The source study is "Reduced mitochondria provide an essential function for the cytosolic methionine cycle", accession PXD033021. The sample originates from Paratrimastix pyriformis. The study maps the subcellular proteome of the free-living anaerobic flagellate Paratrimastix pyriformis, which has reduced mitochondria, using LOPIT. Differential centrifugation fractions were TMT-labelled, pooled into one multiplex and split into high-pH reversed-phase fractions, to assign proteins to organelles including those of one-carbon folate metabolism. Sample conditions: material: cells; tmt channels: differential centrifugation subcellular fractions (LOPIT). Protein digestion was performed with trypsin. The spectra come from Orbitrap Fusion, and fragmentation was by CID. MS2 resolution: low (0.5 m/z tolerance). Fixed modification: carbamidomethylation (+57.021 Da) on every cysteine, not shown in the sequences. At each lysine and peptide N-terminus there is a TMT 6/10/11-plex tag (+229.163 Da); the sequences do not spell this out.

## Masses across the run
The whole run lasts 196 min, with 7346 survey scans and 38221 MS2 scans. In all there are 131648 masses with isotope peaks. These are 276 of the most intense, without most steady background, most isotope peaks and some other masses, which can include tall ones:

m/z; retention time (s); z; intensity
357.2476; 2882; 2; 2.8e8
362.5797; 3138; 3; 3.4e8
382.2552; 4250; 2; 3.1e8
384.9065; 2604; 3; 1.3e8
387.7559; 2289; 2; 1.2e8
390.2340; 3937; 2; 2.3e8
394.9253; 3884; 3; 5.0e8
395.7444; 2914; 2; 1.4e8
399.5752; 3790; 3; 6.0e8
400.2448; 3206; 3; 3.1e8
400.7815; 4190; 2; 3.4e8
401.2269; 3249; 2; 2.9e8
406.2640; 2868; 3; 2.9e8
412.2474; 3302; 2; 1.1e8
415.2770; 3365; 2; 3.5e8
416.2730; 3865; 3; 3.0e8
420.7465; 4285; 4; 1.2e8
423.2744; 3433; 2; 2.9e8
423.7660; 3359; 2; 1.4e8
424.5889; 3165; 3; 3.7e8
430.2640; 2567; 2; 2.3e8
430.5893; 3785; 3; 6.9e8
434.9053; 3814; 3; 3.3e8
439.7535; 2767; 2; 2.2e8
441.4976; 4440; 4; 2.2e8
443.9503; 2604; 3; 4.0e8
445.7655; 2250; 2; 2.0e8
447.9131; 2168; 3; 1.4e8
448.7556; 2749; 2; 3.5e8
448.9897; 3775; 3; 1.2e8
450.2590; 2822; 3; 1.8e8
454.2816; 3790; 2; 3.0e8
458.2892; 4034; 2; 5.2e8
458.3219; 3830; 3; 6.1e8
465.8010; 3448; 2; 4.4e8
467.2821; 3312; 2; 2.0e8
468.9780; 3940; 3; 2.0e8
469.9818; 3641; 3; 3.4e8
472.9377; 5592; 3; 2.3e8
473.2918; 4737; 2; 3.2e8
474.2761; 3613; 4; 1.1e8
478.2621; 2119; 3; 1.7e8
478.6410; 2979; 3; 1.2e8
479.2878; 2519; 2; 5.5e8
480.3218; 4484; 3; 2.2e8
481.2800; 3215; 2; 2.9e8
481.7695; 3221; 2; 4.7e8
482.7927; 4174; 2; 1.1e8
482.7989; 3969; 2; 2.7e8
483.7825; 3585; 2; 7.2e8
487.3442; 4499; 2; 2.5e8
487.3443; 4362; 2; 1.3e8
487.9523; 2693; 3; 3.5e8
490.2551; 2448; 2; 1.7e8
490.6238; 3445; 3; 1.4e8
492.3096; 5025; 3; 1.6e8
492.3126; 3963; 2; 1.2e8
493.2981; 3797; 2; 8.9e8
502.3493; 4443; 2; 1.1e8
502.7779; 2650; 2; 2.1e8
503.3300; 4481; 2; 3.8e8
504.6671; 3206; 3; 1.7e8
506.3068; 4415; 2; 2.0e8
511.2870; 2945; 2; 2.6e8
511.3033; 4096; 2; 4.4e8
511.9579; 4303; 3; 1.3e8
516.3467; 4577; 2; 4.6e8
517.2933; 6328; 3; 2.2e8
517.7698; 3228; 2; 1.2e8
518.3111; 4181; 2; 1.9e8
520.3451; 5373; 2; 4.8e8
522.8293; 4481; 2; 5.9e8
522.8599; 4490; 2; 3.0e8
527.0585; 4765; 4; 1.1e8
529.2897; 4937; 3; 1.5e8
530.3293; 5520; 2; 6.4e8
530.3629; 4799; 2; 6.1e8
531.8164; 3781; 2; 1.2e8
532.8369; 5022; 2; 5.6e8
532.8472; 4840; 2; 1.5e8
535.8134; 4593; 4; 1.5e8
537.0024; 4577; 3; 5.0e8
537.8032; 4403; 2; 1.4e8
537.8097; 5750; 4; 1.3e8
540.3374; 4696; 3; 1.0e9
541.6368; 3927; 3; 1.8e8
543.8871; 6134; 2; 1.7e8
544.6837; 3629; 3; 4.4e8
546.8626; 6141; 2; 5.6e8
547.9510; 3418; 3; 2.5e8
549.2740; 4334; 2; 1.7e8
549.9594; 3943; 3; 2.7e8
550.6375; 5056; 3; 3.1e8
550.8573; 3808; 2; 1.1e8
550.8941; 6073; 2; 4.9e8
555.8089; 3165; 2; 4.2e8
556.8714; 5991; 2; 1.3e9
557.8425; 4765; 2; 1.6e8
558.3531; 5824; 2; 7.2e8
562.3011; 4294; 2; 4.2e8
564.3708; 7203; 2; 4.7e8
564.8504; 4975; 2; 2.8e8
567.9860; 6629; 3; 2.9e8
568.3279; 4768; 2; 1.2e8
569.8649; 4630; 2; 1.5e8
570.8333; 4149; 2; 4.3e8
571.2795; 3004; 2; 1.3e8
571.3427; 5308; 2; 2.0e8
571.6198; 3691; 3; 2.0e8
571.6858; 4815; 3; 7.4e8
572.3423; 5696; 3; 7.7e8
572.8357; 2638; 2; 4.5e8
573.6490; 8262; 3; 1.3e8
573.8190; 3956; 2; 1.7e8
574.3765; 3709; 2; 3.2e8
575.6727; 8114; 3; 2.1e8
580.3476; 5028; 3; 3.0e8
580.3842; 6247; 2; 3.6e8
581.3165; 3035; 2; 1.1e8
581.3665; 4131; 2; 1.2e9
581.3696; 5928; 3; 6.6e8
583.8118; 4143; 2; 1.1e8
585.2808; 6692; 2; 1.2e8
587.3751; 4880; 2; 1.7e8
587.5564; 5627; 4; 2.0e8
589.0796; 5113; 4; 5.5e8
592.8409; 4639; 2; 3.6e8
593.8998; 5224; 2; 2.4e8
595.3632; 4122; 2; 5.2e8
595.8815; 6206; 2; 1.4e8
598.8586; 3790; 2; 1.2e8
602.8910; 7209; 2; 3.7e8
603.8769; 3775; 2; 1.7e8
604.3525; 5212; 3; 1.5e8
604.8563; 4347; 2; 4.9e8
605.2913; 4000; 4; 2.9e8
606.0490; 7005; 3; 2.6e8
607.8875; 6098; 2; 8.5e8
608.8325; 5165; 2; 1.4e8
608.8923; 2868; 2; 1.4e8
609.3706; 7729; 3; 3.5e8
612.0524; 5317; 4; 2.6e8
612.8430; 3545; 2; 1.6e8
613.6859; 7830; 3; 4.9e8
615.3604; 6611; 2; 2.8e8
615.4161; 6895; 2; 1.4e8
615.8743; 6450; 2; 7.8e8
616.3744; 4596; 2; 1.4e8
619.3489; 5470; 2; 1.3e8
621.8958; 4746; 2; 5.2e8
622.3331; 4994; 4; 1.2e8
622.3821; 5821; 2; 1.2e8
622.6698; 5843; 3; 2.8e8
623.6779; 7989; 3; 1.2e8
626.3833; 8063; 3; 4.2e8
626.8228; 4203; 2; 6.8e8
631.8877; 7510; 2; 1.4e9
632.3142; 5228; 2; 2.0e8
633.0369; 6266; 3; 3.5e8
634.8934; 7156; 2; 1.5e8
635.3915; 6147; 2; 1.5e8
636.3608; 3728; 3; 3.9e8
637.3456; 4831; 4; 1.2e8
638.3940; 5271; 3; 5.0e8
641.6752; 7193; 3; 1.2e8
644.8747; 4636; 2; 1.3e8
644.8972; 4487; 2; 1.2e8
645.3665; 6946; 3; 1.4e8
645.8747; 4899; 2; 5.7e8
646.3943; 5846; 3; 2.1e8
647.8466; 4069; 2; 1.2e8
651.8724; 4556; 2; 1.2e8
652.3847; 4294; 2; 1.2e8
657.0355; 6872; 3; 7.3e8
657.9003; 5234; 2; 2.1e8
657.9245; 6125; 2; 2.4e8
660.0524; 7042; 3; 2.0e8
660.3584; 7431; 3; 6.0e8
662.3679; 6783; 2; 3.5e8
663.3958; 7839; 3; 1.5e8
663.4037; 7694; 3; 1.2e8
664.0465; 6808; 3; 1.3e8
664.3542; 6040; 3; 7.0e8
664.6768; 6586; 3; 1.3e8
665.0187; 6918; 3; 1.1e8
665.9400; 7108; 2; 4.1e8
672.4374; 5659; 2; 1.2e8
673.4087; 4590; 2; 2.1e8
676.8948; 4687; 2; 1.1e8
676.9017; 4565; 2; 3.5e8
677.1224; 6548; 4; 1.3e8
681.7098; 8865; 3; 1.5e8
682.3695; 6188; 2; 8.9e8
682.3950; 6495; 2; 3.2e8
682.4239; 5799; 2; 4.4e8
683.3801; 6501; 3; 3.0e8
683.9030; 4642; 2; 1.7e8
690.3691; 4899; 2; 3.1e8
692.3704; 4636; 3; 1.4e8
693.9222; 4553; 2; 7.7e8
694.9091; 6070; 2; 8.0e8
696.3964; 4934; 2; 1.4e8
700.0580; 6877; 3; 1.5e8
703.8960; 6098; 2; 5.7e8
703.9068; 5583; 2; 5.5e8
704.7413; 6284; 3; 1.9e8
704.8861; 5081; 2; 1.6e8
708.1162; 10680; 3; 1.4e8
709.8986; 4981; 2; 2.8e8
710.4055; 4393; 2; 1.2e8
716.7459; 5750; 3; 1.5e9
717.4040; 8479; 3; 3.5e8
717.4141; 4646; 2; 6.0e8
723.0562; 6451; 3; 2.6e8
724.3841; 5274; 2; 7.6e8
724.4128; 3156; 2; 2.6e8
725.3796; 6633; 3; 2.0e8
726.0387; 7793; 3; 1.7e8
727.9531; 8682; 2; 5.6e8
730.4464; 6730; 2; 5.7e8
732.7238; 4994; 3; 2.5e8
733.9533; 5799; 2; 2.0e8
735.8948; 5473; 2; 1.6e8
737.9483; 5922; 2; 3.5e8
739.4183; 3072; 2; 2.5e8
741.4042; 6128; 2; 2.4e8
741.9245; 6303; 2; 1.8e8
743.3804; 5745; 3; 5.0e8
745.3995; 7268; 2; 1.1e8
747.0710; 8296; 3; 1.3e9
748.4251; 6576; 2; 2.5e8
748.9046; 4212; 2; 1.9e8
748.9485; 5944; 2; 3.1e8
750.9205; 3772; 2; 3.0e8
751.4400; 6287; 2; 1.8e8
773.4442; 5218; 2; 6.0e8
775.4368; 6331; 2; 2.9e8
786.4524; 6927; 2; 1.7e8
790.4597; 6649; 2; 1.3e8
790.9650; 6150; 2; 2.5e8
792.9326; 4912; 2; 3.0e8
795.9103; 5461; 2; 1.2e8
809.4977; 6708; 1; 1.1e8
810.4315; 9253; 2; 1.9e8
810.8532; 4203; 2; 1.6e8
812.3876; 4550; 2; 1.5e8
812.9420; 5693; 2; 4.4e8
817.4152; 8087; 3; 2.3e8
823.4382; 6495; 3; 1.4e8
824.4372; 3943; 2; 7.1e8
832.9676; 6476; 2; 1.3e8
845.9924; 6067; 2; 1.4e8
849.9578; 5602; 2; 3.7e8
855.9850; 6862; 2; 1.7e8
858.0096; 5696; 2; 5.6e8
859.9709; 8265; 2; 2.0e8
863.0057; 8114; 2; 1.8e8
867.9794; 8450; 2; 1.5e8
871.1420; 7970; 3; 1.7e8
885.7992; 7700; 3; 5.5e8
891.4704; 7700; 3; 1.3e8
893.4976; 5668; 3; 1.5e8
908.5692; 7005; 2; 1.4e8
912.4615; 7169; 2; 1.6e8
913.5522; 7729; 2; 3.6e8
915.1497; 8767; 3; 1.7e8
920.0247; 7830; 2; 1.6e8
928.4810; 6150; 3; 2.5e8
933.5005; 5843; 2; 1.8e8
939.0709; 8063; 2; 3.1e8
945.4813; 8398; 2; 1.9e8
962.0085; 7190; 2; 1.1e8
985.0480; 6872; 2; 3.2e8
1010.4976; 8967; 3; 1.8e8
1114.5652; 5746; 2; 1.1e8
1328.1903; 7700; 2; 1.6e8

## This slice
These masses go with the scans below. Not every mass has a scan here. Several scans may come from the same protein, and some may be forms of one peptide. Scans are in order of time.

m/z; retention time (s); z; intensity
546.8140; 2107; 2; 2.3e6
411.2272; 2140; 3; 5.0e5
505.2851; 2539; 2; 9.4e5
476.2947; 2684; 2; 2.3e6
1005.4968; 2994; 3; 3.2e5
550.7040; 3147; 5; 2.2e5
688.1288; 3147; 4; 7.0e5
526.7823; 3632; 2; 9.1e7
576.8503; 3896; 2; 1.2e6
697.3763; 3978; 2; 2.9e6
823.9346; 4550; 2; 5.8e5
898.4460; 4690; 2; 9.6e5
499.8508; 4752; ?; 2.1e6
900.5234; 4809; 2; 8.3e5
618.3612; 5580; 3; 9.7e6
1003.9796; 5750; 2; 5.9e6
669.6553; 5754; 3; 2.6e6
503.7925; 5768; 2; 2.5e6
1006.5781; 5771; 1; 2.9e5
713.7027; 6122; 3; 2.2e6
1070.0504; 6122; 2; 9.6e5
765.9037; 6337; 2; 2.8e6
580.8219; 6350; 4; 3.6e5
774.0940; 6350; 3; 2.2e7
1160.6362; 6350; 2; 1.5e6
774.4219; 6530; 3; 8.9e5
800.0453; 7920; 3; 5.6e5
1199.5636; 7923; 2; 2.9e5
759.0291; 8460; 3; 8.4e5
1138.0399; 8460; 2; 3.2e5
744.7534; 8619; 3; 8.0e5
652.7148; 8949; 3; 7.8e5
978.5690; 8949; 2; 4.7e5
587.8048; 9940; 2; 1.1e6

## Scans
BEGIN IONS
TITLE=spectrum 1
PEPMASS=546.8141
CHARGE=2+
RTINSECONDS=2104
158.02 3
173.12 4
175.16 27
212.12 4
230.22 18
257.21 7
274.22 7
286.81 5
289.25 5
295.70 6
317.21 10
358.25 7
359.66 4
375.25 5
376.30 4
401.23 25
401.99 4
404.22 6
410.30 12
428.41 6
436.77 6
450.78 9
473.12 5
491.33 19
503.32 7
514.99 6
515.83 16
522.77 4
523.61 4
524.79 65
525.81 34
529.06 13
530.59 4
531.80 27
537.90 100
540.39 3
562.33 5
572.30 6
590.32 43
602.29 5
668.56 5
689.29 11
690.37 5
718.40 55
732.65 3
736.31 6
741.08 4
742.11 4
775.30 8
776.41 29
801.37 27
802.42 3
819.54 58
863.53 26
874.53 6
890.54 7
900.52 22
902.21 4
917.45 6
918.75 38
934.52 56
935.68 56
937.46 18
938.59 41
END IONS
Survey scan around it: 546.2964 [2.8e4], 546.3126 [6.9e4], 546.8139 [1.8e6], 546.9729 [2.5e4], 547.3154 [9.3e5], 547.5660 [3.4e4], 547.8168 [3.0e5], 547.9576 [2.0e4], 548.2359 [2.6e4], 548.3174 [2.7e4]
Likeliest peptide: SSSVQTVR
Confidence: 99%
Competing matches: none found
From: WS beta-transducin repeats protein (PAPYR_721, A0ABQ8UZB0)
What each peak is: 175.16 y1+, 274.22 y2+, 375.25 y3+, 503.32 y4+, 602.29 y5+, 689.29 y6+, 776.41 y7+, 317.21 b1+, 404.22 b2+, 491.33 b3+, 590.32 b4+, 718.40 b5+, 819.54 b6+, 158.02 y1-NH3+, 257.21 y2-NH3+, 358.25 y3-NH3+, 572.30 b4-H2O+, 801.37 b6-H2O+, 900.52 b7-H2O+, 289.25 a1+, 562.33 a4+, 890.54 a7+, 537.90 p-H2O++

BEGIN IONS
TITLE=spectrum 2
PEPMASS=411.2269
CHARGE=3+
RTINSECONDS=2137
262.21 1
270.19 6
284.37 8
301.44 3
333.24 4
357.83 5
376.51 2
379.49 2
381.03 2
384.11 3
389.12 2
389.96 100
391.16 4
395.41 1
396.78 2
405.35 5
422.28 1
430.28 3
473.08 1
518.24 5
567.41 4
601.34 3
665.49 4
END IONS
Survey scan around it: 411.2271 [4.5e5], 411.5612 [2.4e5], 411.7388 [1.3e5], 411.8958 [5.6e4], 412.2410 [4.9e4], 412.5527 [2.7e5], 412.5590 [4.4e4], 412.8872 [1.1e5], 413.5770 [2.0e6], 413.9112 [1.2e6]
Likeliest peptide: VTHM[+15.9949]ETLR
Confidence: 98%
Competing matches: none found
From: WS beta-transducin repeats protein (PAPYR_721, A0ABQ8UZB0)
What each peak is: 518.24 y4+, 665.49 y5+, 333.24 y5++, 430.28 b2+, 567.41 b3+, 284.37 b3++, 357.83 b4++, 270.19 y2-H2O+, 405.35 p-H2O+++

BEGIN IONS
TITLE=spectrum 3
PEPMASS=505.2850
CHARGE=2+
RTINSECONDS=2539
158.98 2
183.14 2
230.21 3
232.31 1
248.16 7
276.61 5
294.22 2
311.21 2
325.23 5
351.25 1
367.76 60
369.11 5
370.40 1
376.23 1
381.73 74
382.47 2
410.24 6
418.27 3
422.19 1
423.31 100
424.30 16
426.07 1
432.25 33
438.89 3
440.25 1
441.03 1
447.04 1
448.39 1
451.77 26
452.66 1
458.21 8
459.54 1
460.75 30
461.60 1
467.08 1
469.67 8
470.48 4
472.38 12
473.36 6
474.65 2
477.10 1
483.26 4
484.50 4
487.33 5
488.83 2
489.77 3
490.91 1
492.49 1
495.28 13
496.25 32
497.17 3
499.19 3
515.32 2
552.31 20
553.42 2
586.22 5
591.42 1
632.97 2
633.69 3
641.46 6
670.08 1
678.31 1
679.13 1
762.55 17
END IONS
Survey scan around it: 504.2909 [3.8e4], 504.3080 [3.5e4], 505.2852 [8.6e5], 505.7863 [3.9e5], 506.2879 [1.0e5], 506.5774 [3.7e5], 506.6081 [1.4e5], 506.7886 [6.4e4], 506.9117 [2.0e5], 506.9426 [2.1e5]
Likeliest peptide: GHAGPITGA
Confidence: 99%
Competing matches: none found
From: WS beta-transducin repeats protein (PAPYR_721, A0ABQ8UZB0)
What each peak is: 248.16 y3+, 458.21 y5+, 515.32 y6+, 586.22 y7+, 424.30 b2+, 495.28 b3+, 552.31 b4+, 762.55 b6+, 381.73 b6++, 432.25 b7++, 460.75 b8++, 230.21 y3-H2O+, 451.77 b8-H2O++, 496.25 p-H2O++, 553.42 b4+ 13C

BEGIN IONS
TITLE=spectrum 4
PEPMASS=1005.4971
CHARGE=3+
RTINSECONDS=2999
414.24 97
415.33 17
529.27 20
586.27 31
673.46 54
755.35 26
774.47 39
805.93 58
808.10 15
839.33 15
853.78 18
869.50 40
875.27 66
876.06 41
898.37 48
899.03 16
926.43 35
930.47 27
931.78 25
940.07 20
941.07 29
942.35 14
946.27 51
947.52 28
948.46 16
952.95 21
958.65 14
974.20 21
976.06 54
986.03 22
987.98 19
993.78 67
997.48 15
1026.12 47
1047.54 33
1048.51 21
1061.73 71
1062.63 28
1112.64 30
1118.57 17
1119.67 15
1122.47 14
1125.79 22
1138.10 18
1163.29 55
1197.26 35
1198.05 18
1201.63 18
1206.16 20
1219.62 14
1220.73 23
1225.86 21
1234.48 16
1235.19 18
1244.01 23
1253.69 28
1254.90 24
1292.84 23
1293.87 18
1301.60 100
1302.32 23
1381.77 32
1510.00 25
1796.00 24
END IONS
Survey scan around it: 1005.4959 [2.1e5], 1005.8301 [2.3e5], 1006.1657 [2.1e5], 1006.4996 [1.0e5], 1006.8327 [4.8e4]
Likeliest peptide: TGPQQQQQQQQTGGATATATTSGDPAAR
Confidence: 99%
Competing matches: none found
From: DNA primase large subunit (PAPYR_8326, A0ABQ8UAU7)
What each peak is: 414.24 y4+, 529.27 y5+, 586.27 y6+, 673.46 y7+, 774.47 y8+, 875.27 y9+, 1047.54 y11+, 1118.57 y12+, 1219.62 y13+, 869.50 b6+, 997.48 b7+, 1253.69 b9+, 1381.77 b10+, 805.93 b12++, 1796.00 b15+, 898.37 b15++, 1244.01 b23++, 1301.60 b24++, 940.07 b16-H2O++, 1026.12 b18-H2O++, 1061.73 b19-H2O++, 1206.16 b22-H2O++, 1201.63 y24++ or y13-H2O+, 415.33 y4+ 13C, 1048.51 y11+ 13C, 1119.67 y12+ 13C

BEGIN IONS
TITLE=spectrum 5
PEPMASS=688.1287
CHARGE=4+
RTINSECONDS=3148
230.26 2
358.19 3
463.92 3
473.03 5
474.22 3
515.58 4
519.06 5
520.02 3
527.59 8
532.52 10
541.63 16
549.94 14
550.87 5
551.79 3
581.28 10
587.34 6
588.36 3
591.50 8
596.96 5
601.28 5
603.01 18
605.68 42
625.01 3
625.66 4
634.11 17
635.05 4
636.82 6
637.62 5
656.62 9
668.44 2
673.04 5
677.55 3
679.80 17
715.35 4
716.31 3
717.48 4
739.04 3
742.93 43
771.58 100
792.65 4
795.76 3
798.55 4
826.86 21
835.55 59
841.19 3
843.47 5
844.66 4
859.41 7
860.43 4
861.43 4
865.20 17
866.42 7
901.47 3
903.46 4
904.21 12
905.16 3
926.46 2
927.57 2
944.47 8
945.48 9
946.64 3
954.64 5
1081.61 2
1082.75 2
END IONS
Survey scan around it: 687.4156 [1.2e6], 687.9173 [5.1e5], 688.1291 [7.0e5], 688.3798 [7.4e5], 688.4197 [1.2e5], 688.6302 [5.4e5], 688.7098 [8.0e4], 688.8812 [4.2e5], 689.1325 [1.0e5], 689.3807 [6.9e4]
Likeliest peptide: QTQQQTHQGPILMSGQRPQK
Confidence: 99%
Competing matches: none found
From: CUB domain-containing protein (PAPYR_7795, A0ABQ8UC56)
What each peak is: 601.28 y3+, 581.28 y8++, 742.93 y11++, 903.46 y14++, 603.01 y14+++, 587.34 b3+, 715.35 b4+, 843.47 b5+, 944.47 b6+, 1081.61 b7+, 541.63 b7++, 605.68 b8++, 634.11 b9++, 739.04 b11++, 926.46 b6-H2O+, 532.52 b7-H2O++, 945.48 y15-NH3++ or y15-H2O++, 588.36 b3+ 13C

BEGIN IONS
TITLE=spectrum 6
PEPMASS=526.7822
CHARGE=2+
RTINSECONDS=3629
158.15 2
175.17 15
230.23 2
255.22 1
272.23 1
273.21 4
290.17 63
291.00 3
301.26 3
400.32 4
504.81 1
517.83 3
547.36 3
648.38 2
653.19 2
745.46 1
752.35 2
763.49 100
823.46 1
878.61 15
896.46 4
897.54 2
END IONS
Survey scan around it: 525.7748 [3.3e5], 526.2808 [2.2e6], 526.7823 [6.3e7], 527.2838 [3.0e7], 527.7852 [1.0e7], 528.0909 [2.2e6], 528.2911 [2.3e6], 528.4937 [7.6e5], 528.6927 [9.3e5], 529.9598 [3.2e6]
Likeliest peptide: AVFTDDR
Confidence: 99%
Competing matches: none found
From: 4Fe4S ferredoxin (PAPYR_13543, A0ABQ8UHF8)
What each peak is: 175.17 y1+, 290.17 y2+, 752.35 y6+, 301.26 b1+, 400.32 b2+, 547.36 b3+, 648.38 b4+, 763.49 b5+, 878.61 b6+, 158.15 y1-NH3+, 745.46 b5-H2O+, 517.83 p-H2O++

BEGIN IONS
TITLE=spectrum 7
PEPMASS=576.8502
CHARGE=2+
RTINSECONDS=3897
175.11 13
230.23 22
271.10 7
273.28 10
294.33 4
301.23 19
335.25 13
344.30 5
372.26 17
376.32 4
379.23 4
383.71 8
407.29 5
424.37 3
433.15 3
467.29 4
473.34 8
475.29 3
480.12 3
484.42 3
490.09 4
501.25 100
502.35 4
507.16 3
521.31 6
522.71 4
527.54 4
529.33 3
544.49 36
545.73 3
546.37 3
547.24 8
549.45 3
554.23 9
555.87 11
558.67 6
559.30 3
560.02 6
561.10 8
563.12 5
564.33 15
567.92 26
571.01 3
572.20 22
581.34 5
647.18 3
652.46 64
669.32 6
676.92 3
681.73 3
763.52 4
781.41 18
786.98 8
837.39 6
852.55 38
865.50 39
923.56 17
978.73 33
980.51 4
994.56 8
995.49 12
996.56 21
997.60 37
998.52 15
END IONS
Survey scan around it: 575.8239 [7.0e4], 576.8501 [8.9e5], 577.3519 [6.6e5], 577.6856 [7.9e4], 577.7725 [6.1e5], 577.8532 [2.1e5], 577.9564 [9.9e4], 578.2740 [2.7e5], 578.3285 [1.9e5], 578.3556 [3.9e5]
Likeliest peptide: AAEAPPVIR
Confidence: 99%
Competing matches: none found
From: DNA primase large subunit (PAPYR_8326, A0ABQ8UAU7)
What each peak is: 175.11 y1+, 484.42 y4+, 581.34 y5+, 652.46 y6+, 781.41 y7+, 852.55 y8+, 301.23 b1+, 372.26 b2+, 501.25 b3+, 572.20 b4+, 669.32 b5+, 865.50 b7+, 978.73 b8+, 271.10 y2-NH3+, 467.29 y4-NH3+, 564.33 y5-NH3+, 763.52 y7-H2O+, 554.23 b4-H2O+, 273.28 a1+, 344.30 a2+, 473.34 a3+, 567.92 p-H2O++, 502.35 b3+ 13C

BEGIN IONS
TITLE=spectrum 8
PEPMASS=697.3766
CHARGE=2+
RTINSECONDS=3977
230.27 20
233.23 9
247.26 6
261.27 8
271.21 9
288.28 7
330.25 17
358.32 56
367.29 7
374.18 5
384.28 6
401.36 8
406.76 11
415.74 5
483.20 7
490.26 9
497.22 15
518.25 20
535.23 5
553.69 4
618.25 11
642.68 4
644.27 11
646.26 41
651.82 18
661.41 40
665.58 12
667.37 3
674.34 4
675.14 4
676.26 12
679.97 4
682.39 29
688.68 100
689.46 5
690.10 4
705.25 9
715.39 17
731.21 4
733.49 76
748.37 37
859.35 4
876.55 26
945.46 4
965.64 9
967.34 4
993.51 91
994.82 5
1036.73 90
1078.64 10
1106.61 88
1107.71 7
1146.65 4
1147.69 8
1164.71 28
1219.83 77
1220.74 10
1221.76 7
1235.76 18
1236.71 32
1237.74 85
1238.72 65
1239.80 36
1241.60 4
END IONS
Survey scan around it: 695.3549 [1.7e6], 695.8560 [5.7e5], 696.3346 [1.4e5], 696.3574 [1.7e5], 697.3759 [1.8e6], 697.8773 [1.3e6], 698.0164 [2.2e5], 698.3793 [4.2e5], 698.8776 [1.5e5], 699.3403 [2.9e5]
Likeliest peptide: QCQSPYIIR
Confidence: 99%
Competing matches: none found
From: non-specific serine/threonine protein kinase (PAPYR_1195, A0ABQ8UVB0)
What each peak is: 288.28 y2+, 401.36 y3+, 661.41 y5+, 748.37 y6+, 876.55 y7+, 1036.73 y8+, 358.32 b1+, 518.25 b2+, 646.26 b3+, 733.49 b4+, 993.51 b6+, 1106.61 b7+, 1219.83 b8+, 271.21 y2-NH3+, 384.28 y3-NH3+, 715.39 b4-H2O+, 330.25 a1+, 490.26 a2+, 618.25 a3+, 1078.64 a7+, 688.68 p-H2O++, 1107.71 b7+ 13C, 1220.74 b8+ 13C

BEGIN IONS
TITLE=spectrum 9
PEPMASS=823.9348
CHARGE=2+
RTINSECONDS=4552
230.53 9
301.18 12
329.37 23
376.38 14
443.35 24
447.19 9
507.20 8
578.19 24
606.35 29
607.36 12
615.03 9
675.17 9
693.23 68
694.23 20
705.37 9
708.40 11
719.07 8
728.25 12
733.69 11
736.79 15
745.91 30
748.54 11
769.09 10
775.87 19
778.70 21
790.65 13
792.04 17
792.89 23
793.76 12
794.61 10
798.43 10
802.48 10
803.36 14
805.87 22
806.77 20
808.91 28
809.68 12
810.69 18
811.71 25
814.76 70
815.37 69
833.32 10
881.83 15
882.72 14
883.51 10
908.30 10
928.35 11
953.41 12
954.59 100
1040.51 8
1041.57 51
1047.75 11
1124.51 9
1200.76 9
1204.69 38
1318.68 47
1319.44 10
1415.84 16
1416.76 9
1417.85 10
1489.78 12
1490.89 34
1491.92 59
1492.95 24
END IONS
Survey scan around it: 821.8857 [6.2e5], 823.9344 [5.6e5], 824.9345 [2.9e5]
Likeliest peptide: VNYSPYSCAK
Confidence: 99%
Competing matches: none found
From: DNA primase large subunit (PAPYR_8326, A0ABQ8UAU7)
What each peak is: 376.38 y1+, 607.36 y3+, 954.59 y6+, 1041.57 y7+, 1204.69 y8+, 1318.68 y9+, 329.37 b1+, 443.35 b2+, 606.35 b3+, 693.23 b4+, 953.41 b6+, 1040.51 b7+, 814.76 p-H2O++, 694.23 b4+ 13C

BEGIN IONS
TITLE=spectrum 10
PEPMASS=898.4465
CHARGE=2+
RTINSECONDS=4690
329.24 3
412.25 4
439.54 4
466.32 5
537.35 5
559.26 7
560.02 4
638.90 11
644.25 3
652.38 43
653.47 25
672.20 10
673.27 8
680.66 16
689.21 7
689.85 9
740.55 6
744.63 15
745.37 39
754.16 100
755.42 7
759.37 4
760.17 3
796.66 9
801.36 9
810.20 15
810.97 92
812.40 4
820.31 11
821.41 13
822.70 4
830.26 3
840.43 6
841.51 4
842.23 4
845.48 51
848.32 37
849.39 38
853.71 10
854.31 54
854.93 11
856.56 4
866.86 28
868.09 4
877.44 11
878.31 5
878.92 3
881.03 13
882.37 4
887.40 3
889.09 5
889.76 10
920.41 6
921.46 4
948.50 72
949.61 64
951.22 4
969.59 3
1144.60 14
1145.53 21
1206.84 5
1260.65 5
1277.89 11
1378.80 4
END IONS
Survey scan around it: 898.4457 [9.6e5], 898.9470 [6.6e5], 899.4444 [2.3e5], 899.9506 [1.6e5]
Likeliest peptide: HVADPAGAPCATELSA
Confidence: 99%
Competing matches: none found
From: CUB domain-containing protein (PAPYR_7795, A0ABQ8UC56)
What each peak is: 848.32 y8+, 1144.60 y12+, 466.32 b2+, 537.35 b3+, 652.38 b4+, 820.31 b6+, 877.44 b7+, 948.50 b8+, 638.90 b11++, 754.16 b13++, 830.26 y8-H2O+, 849.39 a7+, 889.76 p-H2O++, 878.31 b7+ 13C

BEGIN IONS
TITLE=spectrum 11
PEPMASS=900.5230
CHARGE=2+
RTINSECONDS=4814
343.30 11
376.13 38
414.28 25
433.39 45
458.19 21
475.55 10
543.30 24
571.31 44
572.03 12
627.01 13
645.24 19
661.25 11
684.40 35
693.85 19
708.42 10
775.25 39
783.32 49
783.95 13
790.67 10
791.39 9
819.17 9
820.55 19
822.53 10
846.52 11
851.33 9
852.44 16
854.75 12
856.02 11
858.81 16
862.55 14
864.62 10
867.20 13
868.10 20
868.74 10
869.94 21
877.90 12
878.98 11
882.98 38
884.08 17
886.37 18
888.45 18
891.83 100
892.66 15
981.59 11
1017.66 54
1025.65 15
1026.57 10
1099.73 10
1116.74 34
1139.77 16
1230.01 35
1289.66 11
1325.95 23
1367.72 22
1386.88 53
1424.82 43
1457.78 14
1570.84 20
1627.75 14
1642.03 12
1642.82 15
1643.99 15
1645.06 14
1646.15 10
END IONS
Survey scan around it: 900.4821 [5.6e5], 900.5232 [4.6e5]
Likeliest peptide: GGNILVNQNGEVK
Confidence: 99%
Competing matches: none found
From: non-specific serine/threonine protein kinase (PAPYR_1195, A0ABQ8UVB0)
What each peak is: 376.13 y1+, 475.55 y2+, 661.25 y4+, 775.25 y5+, 1017.66 y7+, 1116.74 y8+, 1230.01 y9+, 458.19 b3+, 571.31 b4+, 684.40 b5+, 783.32 b6+, 1025.65 b8+, 1139.77 b9+, 1424.82 b12+, 886.37 y6-NH3+, 543.30 a4+, 891.83 p-H2O++, 1026.57 b8+ 13C

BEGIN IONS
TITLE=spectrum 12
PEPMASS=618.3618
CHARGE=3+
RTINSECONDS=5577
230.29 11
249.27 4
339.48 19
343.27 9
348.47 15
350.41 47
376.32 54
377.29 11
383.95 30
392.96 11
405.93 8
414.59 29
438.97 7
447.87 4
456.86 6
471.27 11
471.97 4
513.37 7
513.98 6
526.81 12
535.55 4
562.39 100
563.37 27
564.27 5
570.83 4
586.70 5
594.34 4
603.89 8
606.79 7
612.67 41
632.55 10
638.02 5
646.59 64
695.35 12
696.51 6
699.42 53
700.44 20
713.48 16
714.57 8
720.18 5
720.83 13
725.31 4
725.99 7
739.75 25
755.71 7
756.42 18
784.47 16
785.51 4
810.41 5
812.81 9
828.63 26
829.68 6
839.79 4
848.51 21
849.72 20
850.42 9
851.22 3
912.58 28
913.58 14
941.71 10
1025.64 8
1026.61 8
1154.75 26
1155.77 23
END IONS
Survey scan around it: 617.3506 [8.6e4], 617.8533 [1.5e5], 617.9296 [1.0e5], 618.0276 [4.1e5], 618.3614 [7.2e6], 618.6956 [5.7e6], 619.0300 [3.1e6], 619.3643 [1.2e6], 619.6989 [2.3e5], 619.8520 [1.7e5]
Likeliest peptide: IAPTTAQLEHWK
Confidence: 99%
Competing matches: none found
From: ceramide glucosyltransferase (PAPYR_7177, A0ABQ8UHK1)
What each peak is: 376.32 y1+, 562.39 y2+, 699.42 y3+, 350.41 y3++, 828.63 y4+, 941.71 y5+, 471.27 y5++, 535.55 y6++, 570.83 y7++, 720.83 y10++, 343.27 b1+, 713.48 b5+, 784.47 b6+, 392.96 b6++, 912.58 b7+, 456.86 b7++, 1025.64 b8+, 513.37 b8++, 1154.75 b9+, 646.59 b10++, 739.75 b11++, 810.41 y4-H2O+, 594.34 b4-H2O+, 383.95 b6-H2O++, 447.87 b7-H2O++, 612.67 p-H2O+++, 377.29 y1+ 13C, 563.37 y2+ 13C, 700.44 y3+ 13C, 714.57 b5+ 13C, 785.51 b6+ 13C, 829.68 y4+ 13C, 913.58 b7+ 13C, 1155.77 b9+ 13C

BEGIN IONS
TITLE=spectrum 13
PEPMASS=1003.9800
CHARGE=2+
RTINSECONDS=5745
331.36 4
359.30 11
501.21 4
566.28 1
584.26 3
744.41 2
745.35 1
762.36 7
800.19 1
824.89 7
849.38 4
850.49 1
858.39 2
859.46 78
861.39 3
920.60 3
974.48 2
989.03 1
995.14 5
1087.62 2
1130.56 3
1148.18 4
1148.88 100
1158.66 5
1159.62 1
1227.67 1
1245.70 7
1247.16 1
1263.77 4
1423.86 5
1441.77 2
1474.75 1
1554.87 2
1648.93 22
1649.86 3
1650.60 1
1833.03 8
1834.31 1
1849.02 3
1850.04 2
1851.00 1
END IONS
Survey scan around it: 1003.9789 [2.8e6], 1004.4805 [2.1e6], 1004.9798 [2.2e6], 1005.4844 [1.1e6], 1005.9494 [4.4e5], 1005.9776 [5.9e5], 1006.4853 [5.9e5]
Likeliest peptide: EPQCDPMASPVLYDR
Confidence: 99%
Competing matches: none found
From: CUB domain-containing protein (PAPYR_7795, A0ABQ8UC56)
What each peak is: 762.36 y6+, 849.38 y7+, 920.60 y8+, 1148.88 y10+, 1263.77 y11+, 1648.93 y14+, 824.89 y14++, 359.30 b1+, 584.26 b3+, 859.46 b5+, 1087.62 b7+, 1158.66 b8+, 1441.77 b11+, 1554.87 b12+, 1833.03 b14+, 1227.67 b9-H2O+, 331.36 a1+, 995.14 p-H2O++, 850.49 y7+ 13C, 1159.62 b8+ 13C, 1649.86 y14+ 13C

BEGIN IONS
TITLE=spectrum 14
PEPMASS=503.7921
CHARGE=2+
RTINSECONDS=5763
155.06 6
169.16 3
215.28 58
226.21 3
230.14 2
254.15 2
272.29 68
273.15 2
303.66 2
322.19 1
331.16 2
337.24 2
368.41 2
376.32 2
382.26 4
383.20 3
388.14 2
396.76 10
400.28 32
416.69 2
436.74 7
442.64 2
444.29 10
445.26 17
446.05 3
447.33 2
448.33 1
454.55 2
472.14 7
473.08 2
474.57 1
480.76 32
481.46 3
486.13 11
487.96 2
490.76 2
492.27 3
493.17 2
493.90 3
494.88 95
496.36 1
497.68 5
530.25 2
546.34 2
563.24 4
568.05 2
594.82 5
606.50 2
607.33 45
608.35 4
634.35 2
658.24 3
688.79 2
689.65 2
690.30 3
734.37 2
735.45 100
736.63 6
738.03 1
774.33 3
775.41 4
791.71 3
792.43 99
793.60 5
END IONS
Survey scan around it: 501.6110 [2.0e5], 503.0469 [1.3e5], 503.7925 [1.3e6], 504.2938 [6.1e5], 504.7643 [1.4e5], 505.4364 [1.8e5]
Likeliest peptide: TLYQGPV
Confidence: 99%
Competing matches: none found
From: ceramide glucosyltransferase (PAPYR_7177, A0ABQ8UHK1)
What each peak is: 215.28 y2+, 272.29 y3+, 400.28 y4+, 563.24 y5+, 444.29 b2+, 607.33 b3+, 735.45 b4+, 792.43 b5+, 254.15 y3-H2O+, 382.26 y4-H2O+, 775.41 b5-NH3+, 494.88 p-H2O++, 608.35 b3+ 13C, 736.63 b4+ 13C, 793.60 b5+ 13C

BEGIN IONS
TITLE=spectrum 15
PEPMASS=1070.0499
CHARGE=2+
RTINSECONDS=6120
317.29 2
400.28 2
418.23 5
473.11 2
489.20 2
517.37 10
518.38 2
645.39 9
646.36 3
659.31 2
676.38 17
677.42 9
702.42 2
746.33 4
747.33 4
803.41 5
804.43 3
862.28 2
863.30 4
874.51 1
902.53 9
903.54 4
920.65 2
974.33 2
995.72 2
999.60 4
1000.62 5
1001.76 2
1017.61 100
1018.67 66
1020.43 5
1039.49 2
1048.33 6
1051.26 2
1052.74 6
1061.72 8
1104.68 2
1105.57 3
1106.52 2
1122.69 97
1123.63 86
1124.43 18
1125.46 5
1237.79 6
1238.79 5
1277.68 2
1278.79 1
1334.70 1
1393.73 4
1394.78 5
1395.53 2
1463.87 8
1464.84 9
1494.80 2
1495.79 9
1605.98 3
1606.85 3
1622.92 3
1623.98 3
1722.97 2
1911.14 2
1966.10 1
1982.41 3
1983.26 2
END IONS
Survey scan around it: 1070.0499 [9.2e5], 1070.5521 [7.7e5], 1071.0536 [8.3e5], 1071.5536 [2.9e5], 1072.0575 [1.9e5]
Likeliest peptide: STVQTGVDPYGEPVFGTR
Confidence: 99%
Competing matches: none found
From: CUB domain-containing protein (PAPYR_7795, A0ABQ8UC56)
What each peak is: 676.38 y6+, 1122.69 y10+, 1393.73 y13+, 1494.80 y14+, 1622.92 y15+, 317.29 b1+, 418.23 b2+, 517.37 b3+, 645.39 b4+, 746.33 b5+, 803.41 b6+, 902.53 b7+, 1017.61 b8+, 1277.68 b10+, 1334.70 b11+, 1463.87 b12+, 1104.68 y10-H2O+, 1105.57 y10-NH3+, 400.28 b2-H2O+, 999.60 b8-H2O+, 1000.62 b8-NH3+, 874.51 a7+, 518.38 b3+ 13C, 646.36 b4+ 13C, 677.42 y6+ 13C, 804.43 b6+ 13C, 903.54 b7+ 13C, 1001.76 b8-NH3+ 13C, 1018.67 b8+ 13C, 1106.52 y10-NH3+ 13C, 1123.63 y10+ 13C, 1278.79 b10+ 13C

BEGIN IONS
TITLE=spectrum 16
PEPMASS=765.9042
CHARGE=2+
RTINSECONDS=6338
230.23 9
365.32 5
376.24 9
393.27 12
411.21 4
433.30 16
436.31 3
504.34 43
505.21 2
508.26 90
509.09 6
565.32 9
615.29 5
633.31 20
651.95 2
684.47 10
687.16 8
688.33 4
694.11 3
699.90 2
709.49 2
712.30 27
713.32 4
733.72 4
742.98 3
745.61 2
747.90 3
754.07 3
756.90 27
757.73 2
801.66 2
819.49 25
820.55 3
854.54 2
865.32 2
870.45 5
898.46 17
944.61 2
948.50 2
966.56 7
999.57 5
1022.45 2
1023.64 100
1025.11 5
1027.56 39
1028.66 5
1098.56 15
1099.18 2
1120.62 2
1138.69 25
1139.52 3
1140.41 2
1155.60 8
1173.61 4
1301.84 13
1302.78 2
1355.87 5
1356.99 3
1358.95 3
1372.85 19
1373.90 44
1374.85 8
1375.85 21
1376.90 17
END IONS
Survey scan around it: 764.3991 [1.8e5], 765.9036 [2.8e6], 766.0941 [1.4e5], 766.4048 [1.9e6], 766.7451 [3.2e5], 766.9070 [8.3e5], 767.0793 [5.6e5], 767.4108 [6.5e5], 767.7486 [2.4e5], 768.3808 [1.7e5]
Likeliest peptide: YDGFWEAGK
Confidence: 99%
Competing matches: none found
From: MORN motif protein (PAPYR_3775, A0ABQ8UNL6)
What each peak is: 376.24 y1+, 433.30 y2+, 504.34 y3+, 633.31 y4+, 819.49 y5+, 966.56 y6+, 1023.64 y7+, 1138.69 y8+, 393.27 b1+, 508.26 b2+, 565.32 b3+, 712.30 b4+, 898.46 b5+, 1027.56 b6+, 1098.56 b7+, 1155.60 b8+, 948.50 y6-H2O+, 1120.62 y8-H2O+, 365.32 a1+, 684.47 a4+, 870.45 a5+, 999.57 a6+, 756.90 p-H2O++, 505.21 y3+ 13C, 509.09 b2+ 13C, 713.32 b4+ 13C, 820.55 y5+ 13C, 1028.66 b6+ 13C, 1139.52 y8+ 13C

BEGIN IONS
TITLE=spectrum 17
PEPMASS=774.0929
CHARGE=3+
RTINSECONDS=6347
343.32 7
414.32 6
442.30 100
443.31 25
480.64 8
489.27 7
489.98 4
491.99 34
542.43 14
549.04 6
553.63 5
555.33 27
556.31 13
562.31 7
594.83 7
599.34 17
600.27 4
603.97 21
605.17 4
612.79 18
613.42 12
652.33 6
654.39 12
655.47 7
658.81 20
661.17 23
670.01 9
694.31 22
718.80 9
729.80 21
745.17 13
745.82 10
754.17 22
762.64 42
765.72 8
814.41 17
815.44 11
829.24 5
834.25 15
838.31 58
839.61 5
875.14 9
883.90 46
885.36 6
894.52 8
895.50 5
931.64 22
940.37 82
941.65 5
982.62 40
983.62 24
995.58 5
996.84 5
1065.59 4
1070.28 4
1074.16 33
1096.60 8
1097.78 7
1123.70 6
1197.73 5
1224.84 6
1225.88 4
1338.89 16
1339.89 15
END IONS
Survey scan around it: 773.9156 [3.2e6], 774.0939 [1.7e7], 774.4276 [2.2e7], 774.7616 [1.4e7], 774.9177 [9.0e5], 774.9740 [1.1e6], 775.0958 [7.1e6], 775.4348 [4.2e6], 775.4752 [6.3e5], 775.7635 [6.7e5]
Likeliest peptide: IAQGPPTTQTNPACVLPAVR
Confidence: 99%
Competing matches: none found
From: CUB domain-containing protein (PAPYR_7795, A0ABQ8UC56)
What each peak is: 442.30 y4+, 555.33 y5+, 654.39 y6+, 814.41 y7+, 885.36 y8+, 982.62 y9+, 491.99 y9++, 1096.60 y10+, 549.04 y10++, 1197.73 y11+, 343.32 b1+, 414.32 b2+, 542.43 b3+, 894.52 b7+, 995.58 b8+, 1123.70 b9+, 1224.84 b10+, 612.79 b10++, 1338.89 b11+, 670.01 b11++, 718.80 b12++, 754.17 b13++, 834.25 b14++, 883.90 b15++, 940.37 b16++, 603.97 b10-H2O++, 661.17 b11-H2O++, 745.17 b13-H2O++, 599.34 b4+ or y11++, 443.31 y4+ 13C, 556.31 y5+ 13C, 815.44 y7+ 13C, 895.50 b7+ 13C, 983.62 y9+ 13C, 1097.78 y10+ 13C, 1225.88 b10+ 13C, 1339.89 b11+ 13C

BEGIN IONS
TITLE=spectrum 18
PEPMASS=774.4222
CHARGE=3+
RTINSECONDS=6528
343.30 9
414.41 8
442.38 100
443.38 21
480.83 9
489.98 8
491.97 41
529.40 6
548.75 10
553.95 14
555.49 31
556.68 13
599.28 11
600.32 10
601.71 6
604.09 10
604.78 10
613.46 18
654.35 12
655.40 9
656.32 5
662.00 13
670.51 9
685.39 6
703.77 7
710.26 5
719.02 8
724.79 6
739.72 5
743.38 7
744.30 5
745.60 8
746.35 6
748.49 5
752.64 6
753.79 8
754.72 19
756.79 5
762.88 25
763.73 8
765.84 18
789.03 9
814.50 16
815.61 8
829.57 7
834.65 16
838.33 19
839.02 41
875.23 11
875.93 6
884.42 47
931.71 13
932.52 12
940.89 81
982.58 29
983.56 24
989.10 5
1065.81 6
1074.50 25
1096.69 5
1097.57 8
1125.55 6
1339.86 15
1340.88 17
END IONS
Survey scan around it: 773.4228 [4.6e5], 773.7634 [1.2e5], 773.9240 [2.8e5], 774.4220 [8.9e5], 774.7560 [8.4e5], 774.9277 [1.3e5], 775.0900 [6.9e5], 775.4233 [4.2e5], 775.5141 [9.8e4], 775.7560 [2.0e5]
Compared with scan 17, this peptide measures about 0.99 Da heavier. Recurring here: that scan's y4+, y5+, y6+, y7+, y9+, y9++, y10+ and y10++.
Likeliest peptide: IAQ[+0.9840]GPPTTQTNPACVLPAVR
Confidence: 65%
Competing matches: IAQGPPTTQ[+0.9840]TNPACVLPAVR (25%)
From: CUB domain-containing protein (PAPYR_7795, A0ABQ8UC56)
What each peak is, assuming the first: 442.38 y4+, 555.49 y5+, 654.35 y6+, 814.50 y7+, 982.58 y9+, 491.97 y9++, 1096.69 y10+, 548.75 y10++, 599.28 y11++, 343.30 b1+, 414.41 b2+, 613.46 b10++, 1339.86 b11+, 670.51 b11++, 719.02 b12++, 754.72 b13++, 834.65 b14++, 884.42 b15++, 940.89 b16++, 989.10 b17++, 1074.50 b19++, 745.60 b13-H2O++, 875.23 b15-H2O++, 931.71 b16-H2O++, 443.38 y4+ 13C, 556.68 y5+ 13C, 815.61 y7+ 13C

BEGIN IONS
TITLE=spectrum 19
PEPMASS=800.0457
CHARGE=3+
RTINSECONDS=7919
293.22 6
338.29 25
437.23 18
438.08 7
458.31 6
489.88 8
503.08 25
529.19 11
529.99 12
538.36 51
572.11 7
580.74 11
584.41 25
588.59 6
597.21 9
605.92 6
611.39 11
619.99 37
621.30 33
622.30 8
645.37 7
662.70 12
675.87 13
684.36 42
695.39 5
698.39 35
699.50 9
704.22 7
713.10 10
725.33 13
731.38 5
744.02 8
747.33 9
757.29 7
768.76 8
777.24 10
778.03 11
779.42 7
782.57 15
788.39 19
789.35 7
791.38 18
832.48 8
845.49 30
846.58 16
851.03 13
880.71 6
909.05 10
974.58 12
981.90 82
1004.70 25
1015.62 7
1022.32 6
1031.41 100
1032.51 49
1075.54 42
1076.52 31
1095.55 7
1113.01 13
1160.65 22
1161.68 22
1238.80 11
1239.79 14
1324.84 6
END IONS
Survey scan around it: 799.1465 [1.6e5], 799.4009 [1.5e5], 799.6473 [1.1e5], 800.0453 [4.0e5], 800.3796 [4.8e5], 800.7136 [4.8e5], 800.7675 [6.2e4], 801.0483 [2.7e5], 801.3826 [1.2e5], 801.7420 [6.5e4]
Likeliest peptide: IDYPNGDAYEGEFNFVYR
Confidence: 99%
Competing matches: none found
From: MORN motif protein (PAPYR_3775, A0ABQ8UNL6)
What each peak is: 338.29 y2+, 437.23 y3+, 584.41 y4+, 698.39 y5+, 845.49 y6+, 974.58 y7+, 1160.65 y9+, 580.74 y9++, 662.70 y10++, 458.31 b2+, 621.30 b3+, 832.48 b5+, 1004.70 b7+, 1075.54 b8+, 538.36 b8++, 1238.80 b9+, 619.99 b9++, 684.36 b10++, 713.10 b11++, 777.24 b12++, 851.03 b13++, 981.90 b15++, 1031.41 y8+ or b16++, 438.08 y3+ 13C, 622.30 b3+ 13C, 699.50 y5+ 13C, 846.58 y6+ 13C, 1076.52 b8+ 13C

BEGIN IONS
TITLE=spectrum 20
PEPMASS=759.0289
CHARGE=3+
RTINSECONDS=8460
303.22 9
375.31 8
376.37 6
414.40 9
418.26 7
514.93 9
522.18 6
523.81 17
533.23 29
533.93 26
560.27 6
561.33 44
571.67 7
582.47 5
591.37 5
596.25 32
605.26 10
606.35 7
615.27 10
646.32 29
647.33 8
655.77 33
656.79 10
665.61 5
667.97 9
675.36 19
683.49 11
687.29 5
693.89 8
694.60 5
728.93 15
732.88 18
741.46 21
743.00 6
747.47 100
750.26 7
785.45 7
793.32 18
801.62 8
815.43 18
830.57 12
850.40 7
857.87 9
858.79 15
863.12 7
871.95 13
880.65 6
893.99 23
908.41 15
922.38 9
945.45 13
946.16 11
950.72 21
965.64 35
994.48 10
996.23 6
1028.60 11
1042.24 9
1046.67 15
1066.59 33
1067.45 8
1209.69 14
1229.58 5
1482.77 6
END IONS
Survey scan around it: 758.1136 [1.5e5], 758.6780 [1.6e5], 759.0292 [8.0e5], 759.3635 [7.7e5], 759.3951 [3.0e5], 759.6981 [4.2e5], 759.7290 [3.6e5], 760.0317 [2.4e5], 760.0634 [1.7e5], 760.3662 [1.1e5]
Likeliest peptide: LAFPN[+0.9840]GDTYTGDFLDDQR
Confidence: 95%
Competing matches: none found
From: MORN motif protein (PAPYR_3775, A0ABQ8UNL6)
What each peak is: 303.22 y2+, 418.26 y3+, 533.23 y4+, 646.32 y5+, 793.32 y6+, 908.41 y7+, 965.64 y8+, 1066.59 y9+, 533.93 y9++, 1229.58 y10+, 615.27 y10++, 857.87 y15++, 414.40 b2+, 561.33 b3+, 830.57 b6+, 945.45 b7+, 1046.67 b8+, 523.81 b8++, 1209.69 b9+, 605.26 b9++, 655.77 b10++, 1482.77 b12+, 815.43 b13++, 871.95 b14++, 743.00 y13-H2O++, 922.38 y16-H2O++, 1028.60 b8-H2O+, 596.25 b9-H2O++, 675.36 b11-H2O++, 732.88 b12-H2O++, 863.12 b14-H2O++, 1042.24 b17-H2O++, 647.33 y5+ 13C, 1067.45 y9+ 13C

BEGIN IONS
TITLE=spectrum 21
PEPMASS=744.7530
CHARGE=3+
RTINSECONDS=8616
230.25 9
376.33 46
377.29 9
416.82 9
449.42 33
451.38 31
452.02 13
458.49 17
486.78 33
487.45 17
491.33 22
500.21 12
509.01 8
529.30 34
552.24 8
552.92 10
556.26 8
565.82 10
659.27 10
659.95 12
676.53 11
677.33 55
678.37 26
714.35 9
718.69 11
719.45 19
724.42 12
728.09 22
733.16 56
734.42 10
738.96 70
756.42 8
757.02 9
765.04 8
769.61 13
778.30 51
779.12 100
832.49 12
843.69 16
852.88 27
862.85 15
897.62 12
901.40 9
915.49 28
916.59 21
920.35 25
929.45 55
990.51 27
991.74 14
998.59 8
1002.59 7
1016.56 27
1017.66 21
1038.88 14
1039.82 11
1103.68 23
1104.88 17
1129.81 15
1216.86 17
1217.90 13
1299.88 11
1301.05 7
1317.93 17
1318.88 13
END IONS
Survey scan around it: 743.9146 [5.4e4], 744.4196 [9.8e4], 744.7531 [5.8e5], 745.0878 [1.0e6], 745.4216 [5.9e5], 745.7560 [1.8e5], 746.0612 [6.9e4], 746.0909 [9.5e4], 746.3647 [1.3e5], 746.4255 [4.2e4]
Likeliest peptide: IADFGVSAILTHTWDK
Confidence: 99%
Competing matches: none found
From: non-specific serine/threonine protein kinase (PAPYR_1195, A0ABQ8UVB0)
What each peak is: 376.33 y1+, 491.33 y2+, 677.33 y3+, 778.30 y4+, 915.49 y5+, 458.49 y5++, 1016.56 y6+, 509.01 y6++, 1129.81 y7+, 779.12 y12++, 852.88 y13++, 529.30 b3+, 676.53 b4+, 733.16 b5+, 832.49 b6+, 990.51 b8+, 1103.68 b9+, 552.24 b9++, 1216.86 b10+, 1317.93 b11+, 728.09 b12++, 929.45 b15++, 998.59 y6-H2O+, 556.26 y7-H2O++, 486.78 b8-H2O++, 769.61 b13-H2O++, 738.96 p-H2O+++, 377.29 y1+ 13C, 678.37 y3+ 13C, 916.59 y5+ 13C, 1017.66 y6+ 13C, 1104.88 b9+ 13C, 1217.90 b10+ 13C, 1318.88 b11+ 13C

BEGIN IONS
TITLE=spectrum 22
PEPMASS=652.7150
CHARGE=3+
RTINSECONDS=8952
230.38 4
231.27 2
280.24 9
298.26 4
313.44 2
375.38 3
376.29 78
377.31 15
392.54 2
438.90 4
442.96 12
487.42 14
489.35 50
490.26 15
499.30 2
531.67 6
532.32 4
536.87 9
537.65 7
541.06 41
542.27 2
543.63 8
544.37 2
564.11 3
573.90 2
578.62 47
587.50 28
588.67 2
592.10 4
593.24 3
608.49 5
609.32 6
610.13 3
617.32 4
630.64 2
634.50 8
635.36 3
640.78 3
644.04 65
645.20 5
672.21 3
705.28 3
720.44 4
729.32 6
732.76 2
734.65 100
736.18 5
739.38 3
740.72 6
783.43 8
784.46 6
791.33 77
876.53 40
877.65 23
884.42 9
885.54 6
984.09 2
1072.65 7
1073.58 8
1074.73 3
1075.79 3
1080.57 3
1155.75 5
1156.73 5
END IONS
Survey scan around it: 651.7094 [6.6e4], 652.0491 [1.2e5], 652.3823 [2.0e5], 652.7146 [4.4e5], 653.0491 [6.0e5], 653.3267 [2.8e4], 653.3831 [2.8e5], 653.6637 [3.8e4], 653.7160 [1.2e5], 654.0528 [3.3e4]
Likeliest peptide: VTIEGFPVTMYLK
Confidence: 99%
Competing matches: none found
From: WS beta-transducin repeats protein (PAPYR_721, A0ABQ8UZB0)
What each peak is: 376.29 y1+, 489.35 y2+, 783.43 y4+, 884.42 y5+, 442.96 y5++, 1080.57 y7+, 541.06 y7++, 876.53 b6+, 438.90 b6++, 487.42 b7++, 1072.65 b8+, 536.87 b8++, 587.50 b9++, 734.65 b11++, 791.33 b12++, 578.62 b9-H2O++, 644.04 b10-H2O++, 634.50 y3-H2O+ or y9-NH3++, 377.31 y1+ 13C, 490.26 y2+ 13C, 877.65 b6+ 13C, 885.54 y5+ 13C

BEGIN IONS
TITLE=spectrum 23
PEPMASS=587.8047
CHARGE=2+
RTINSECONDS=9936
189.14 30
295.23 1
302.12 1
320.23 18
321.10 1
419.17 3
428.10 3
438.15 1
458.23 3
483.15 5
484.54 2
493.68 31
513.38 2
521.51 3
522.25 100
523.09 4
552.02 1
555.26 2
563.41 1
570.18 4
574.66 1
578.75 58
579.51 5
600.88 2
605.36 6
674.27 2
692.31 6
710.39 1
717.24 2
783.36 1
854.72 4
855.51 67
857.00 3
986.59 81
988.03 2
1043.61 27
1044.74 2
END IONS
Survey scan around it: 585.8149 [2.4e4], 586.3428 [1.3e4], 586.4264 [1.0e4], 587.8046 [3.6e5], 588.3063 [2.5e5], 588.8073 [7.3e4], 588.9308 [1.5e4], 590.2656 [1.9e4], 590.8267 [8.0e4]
Likeliest peptide: LDFSYMGL
Confidence: 99%
Competing matches: none found
From: a variant or close relative of CUB domain-containing protein (PAPYR_7795, A0ABQ8UC56)
What each peak is: 189.14 y2+, 320.23 y3+, 483.15 y4+, 570.18 y5+, 458.23 b2+, 605.36 b3+, 692.31 b4+, 855.51 b5+, 986.59 b6+, 1043.61 b7+, 578.75 p-H2O++, 1044.74 b7+ 13C

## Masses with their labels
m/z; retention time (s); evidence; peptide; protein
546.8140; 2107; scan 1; SSSVQTVR; WS beta-transducin repeats protein (A0ABQ8UZB0)
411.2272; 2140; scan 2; VTHM[+15.9949]ETLR; WS beta-transducin repeats protein (A0ABQ8UZB0)
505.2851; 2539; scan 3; GHAGPITGA; WS beta-transducin repeats protein (A0ABQ8UZB0)
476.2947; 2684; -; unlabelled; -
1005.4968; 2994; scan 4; TGPQQQQQQQQTGGATATATTSGDPAAR; DNA primase large subunit (A0ABQ8UAU7)
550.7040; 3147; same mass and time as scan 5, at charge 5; QTQQQTHQGPILMSGQRPQK; CUB domain-containing protein (A0ABQ8UC56)
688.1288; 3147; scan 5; QTQQQTHQGPILMSGQRPQK; CUB domain-containing protein (A0ABQ8UC56)
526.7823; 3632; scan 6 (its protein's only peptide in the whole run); AVFTDDR; 4Fe4S ferredoxin (A0ABQ8UHF8) (rests on one peptide)
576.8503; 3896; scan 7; AAEAPPVIR; DNA primase large subunit (A0ABQ8UAU7)
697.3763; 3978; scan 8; QCQSPYIIR; non-specific serine/threonine protein kinase (A0ABQ8UVB0)
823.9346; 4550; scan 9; VNYSPYSCAK; DNA primase large subunit (A0ABQ8UAU7)
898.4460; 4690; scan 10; HVADPAGAPCATELSA; CUB domain-containing protein (A0ABQ8UC56)
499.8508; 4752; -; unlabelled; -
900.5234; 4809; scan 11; GGNILVNQNGEVK; non-specific serine/threonine protein kinase (A0ABQ8UVB0)
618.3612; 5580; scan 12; IAPTTAQLEHWK; ceramide glucosyltransferase (A0ABQ8UHK1)
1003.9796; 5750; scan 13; EPQCDPMASPVLYDR; CUB domain-containing protein (A0ABQ8UC56)
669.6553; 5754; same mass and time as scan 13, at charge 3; EPQCDPMASPVLYDR; CUB domain-containing protein (A0ABQ8UC56)
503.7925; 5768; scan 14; TLYQGPV; ceramide glucosyltransferase (A0ABQ8UHK1)
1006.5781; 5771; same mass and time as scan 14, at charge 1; TLYQGPV; ceramide glucosyltransferase (A0ABQ8UHK1)
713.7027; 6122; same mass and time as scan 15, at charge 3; STVQTGVDPYGEPVFGTR; CUB domain-containing protein (A0ABQ8UC56)
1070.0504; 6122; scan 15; STVQTGVDPYGEPVFGTR; CUB domain-containing protein (A0ABQ8UC56)
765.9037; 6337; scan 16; YDGFWEAGK; MORN motif protein (A0ABQ8UNL6)
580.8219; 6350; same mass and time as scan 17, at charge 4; IAQGPPTTQTNPACVLPAVR; CUB domain-containing protein (A0ABQ8UC56)
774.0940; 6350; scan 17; IAQGPPTTQTNPACVLPAVR; CUB domain-containing protein (A0ABQ8UC56)
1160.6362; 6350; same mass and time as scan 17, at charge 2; IAQGPPTTQTNPACVLPAVR; CUB domain-containing protein (A0ABQ8UC56)
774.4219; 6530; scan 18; IAQ[+0.9840]GPPTTQTNPACVLPAVR (site uncertain); CUB domain-containing protein (A0ABQ8UC56)
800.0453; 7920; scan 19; IDYPNGDAYEGEFNFVYR; MORN motif protein (A0ABQ8UNL6)
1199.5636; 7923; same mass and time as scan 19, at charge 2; IDYPNGDAYEGEFNFVYR; MORN motif protein (A0ABQ8UNL6)
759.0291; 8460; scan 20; LAFPN[+0.9840]GDTYTGDFLDDQR; MORN motif protein (A0ABQ8UNL6)
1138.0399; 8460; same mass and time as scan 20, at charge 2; LAFPN[+0.9840]GDTYTGDFLDDQR; MORN motif protein (A0ABQ8UNL6)
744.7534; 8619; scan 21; IADFGVSAILTHTWDK; non-specific serine/threonine protein kinase (A0ABQ8UVB0)
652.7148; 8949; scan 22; VTIEGFPVTMYLK; WS beta-transducin repeats protein (A0ABQ8UZB0)
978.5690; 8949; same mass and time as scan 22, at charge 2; VTIEGFPVTMYLK; WS beta-transducin repeats protein (A0ABQ8UZB0)
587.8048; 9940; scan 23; LDFSYMGL; a variant or close relative of CUB domain-containing protein (A0ABQ8UC56)

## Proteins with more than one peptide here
- Scans 1, 2, 3 and 22: 4 peptides of WS beta-transducin repeats protein (PAPYR_721, A0ABQ8UZB0). These scans cover residues 85-93, 113-128 and 247-259 of its 394 residues.
- Scans 4, 7 and 9: 3 peptides of DNA primase large subunit (PAPYR_8326, A0ABQ8UAU7). These scans cover residues 176-184, 363-372 and 468-495 of its 497 residues.
- Scans 5, 10, 13, 15, 17, 18 and 23: 6 peptides of CUB domain-containing protein (PAPYR_7795, A0ABQ8UC56) or of its close relatives.
- Scans 8, 11 and 21: 3 peptides of non-specific serine/threonine protein kinase (PAPYR_1195, A0ABQ8UVB0). These scans cover residues 66-74 and 141-169 of its 360 residues.
- Scans 12 and 14: 2 peptides of ceramide glucosyltransferase (PAPYR_7177, A0ABQ8UHK1). These scans cover residues 53-64 and 69-75 of its 541 residues.
- Scans 16, 19 and 20: 3 peptides of MORN motif protein (PAPYR_3775, A0ABQ8UNL6). These scans cover residues 426-443, 571-588 and 671-679 of its 777 residues.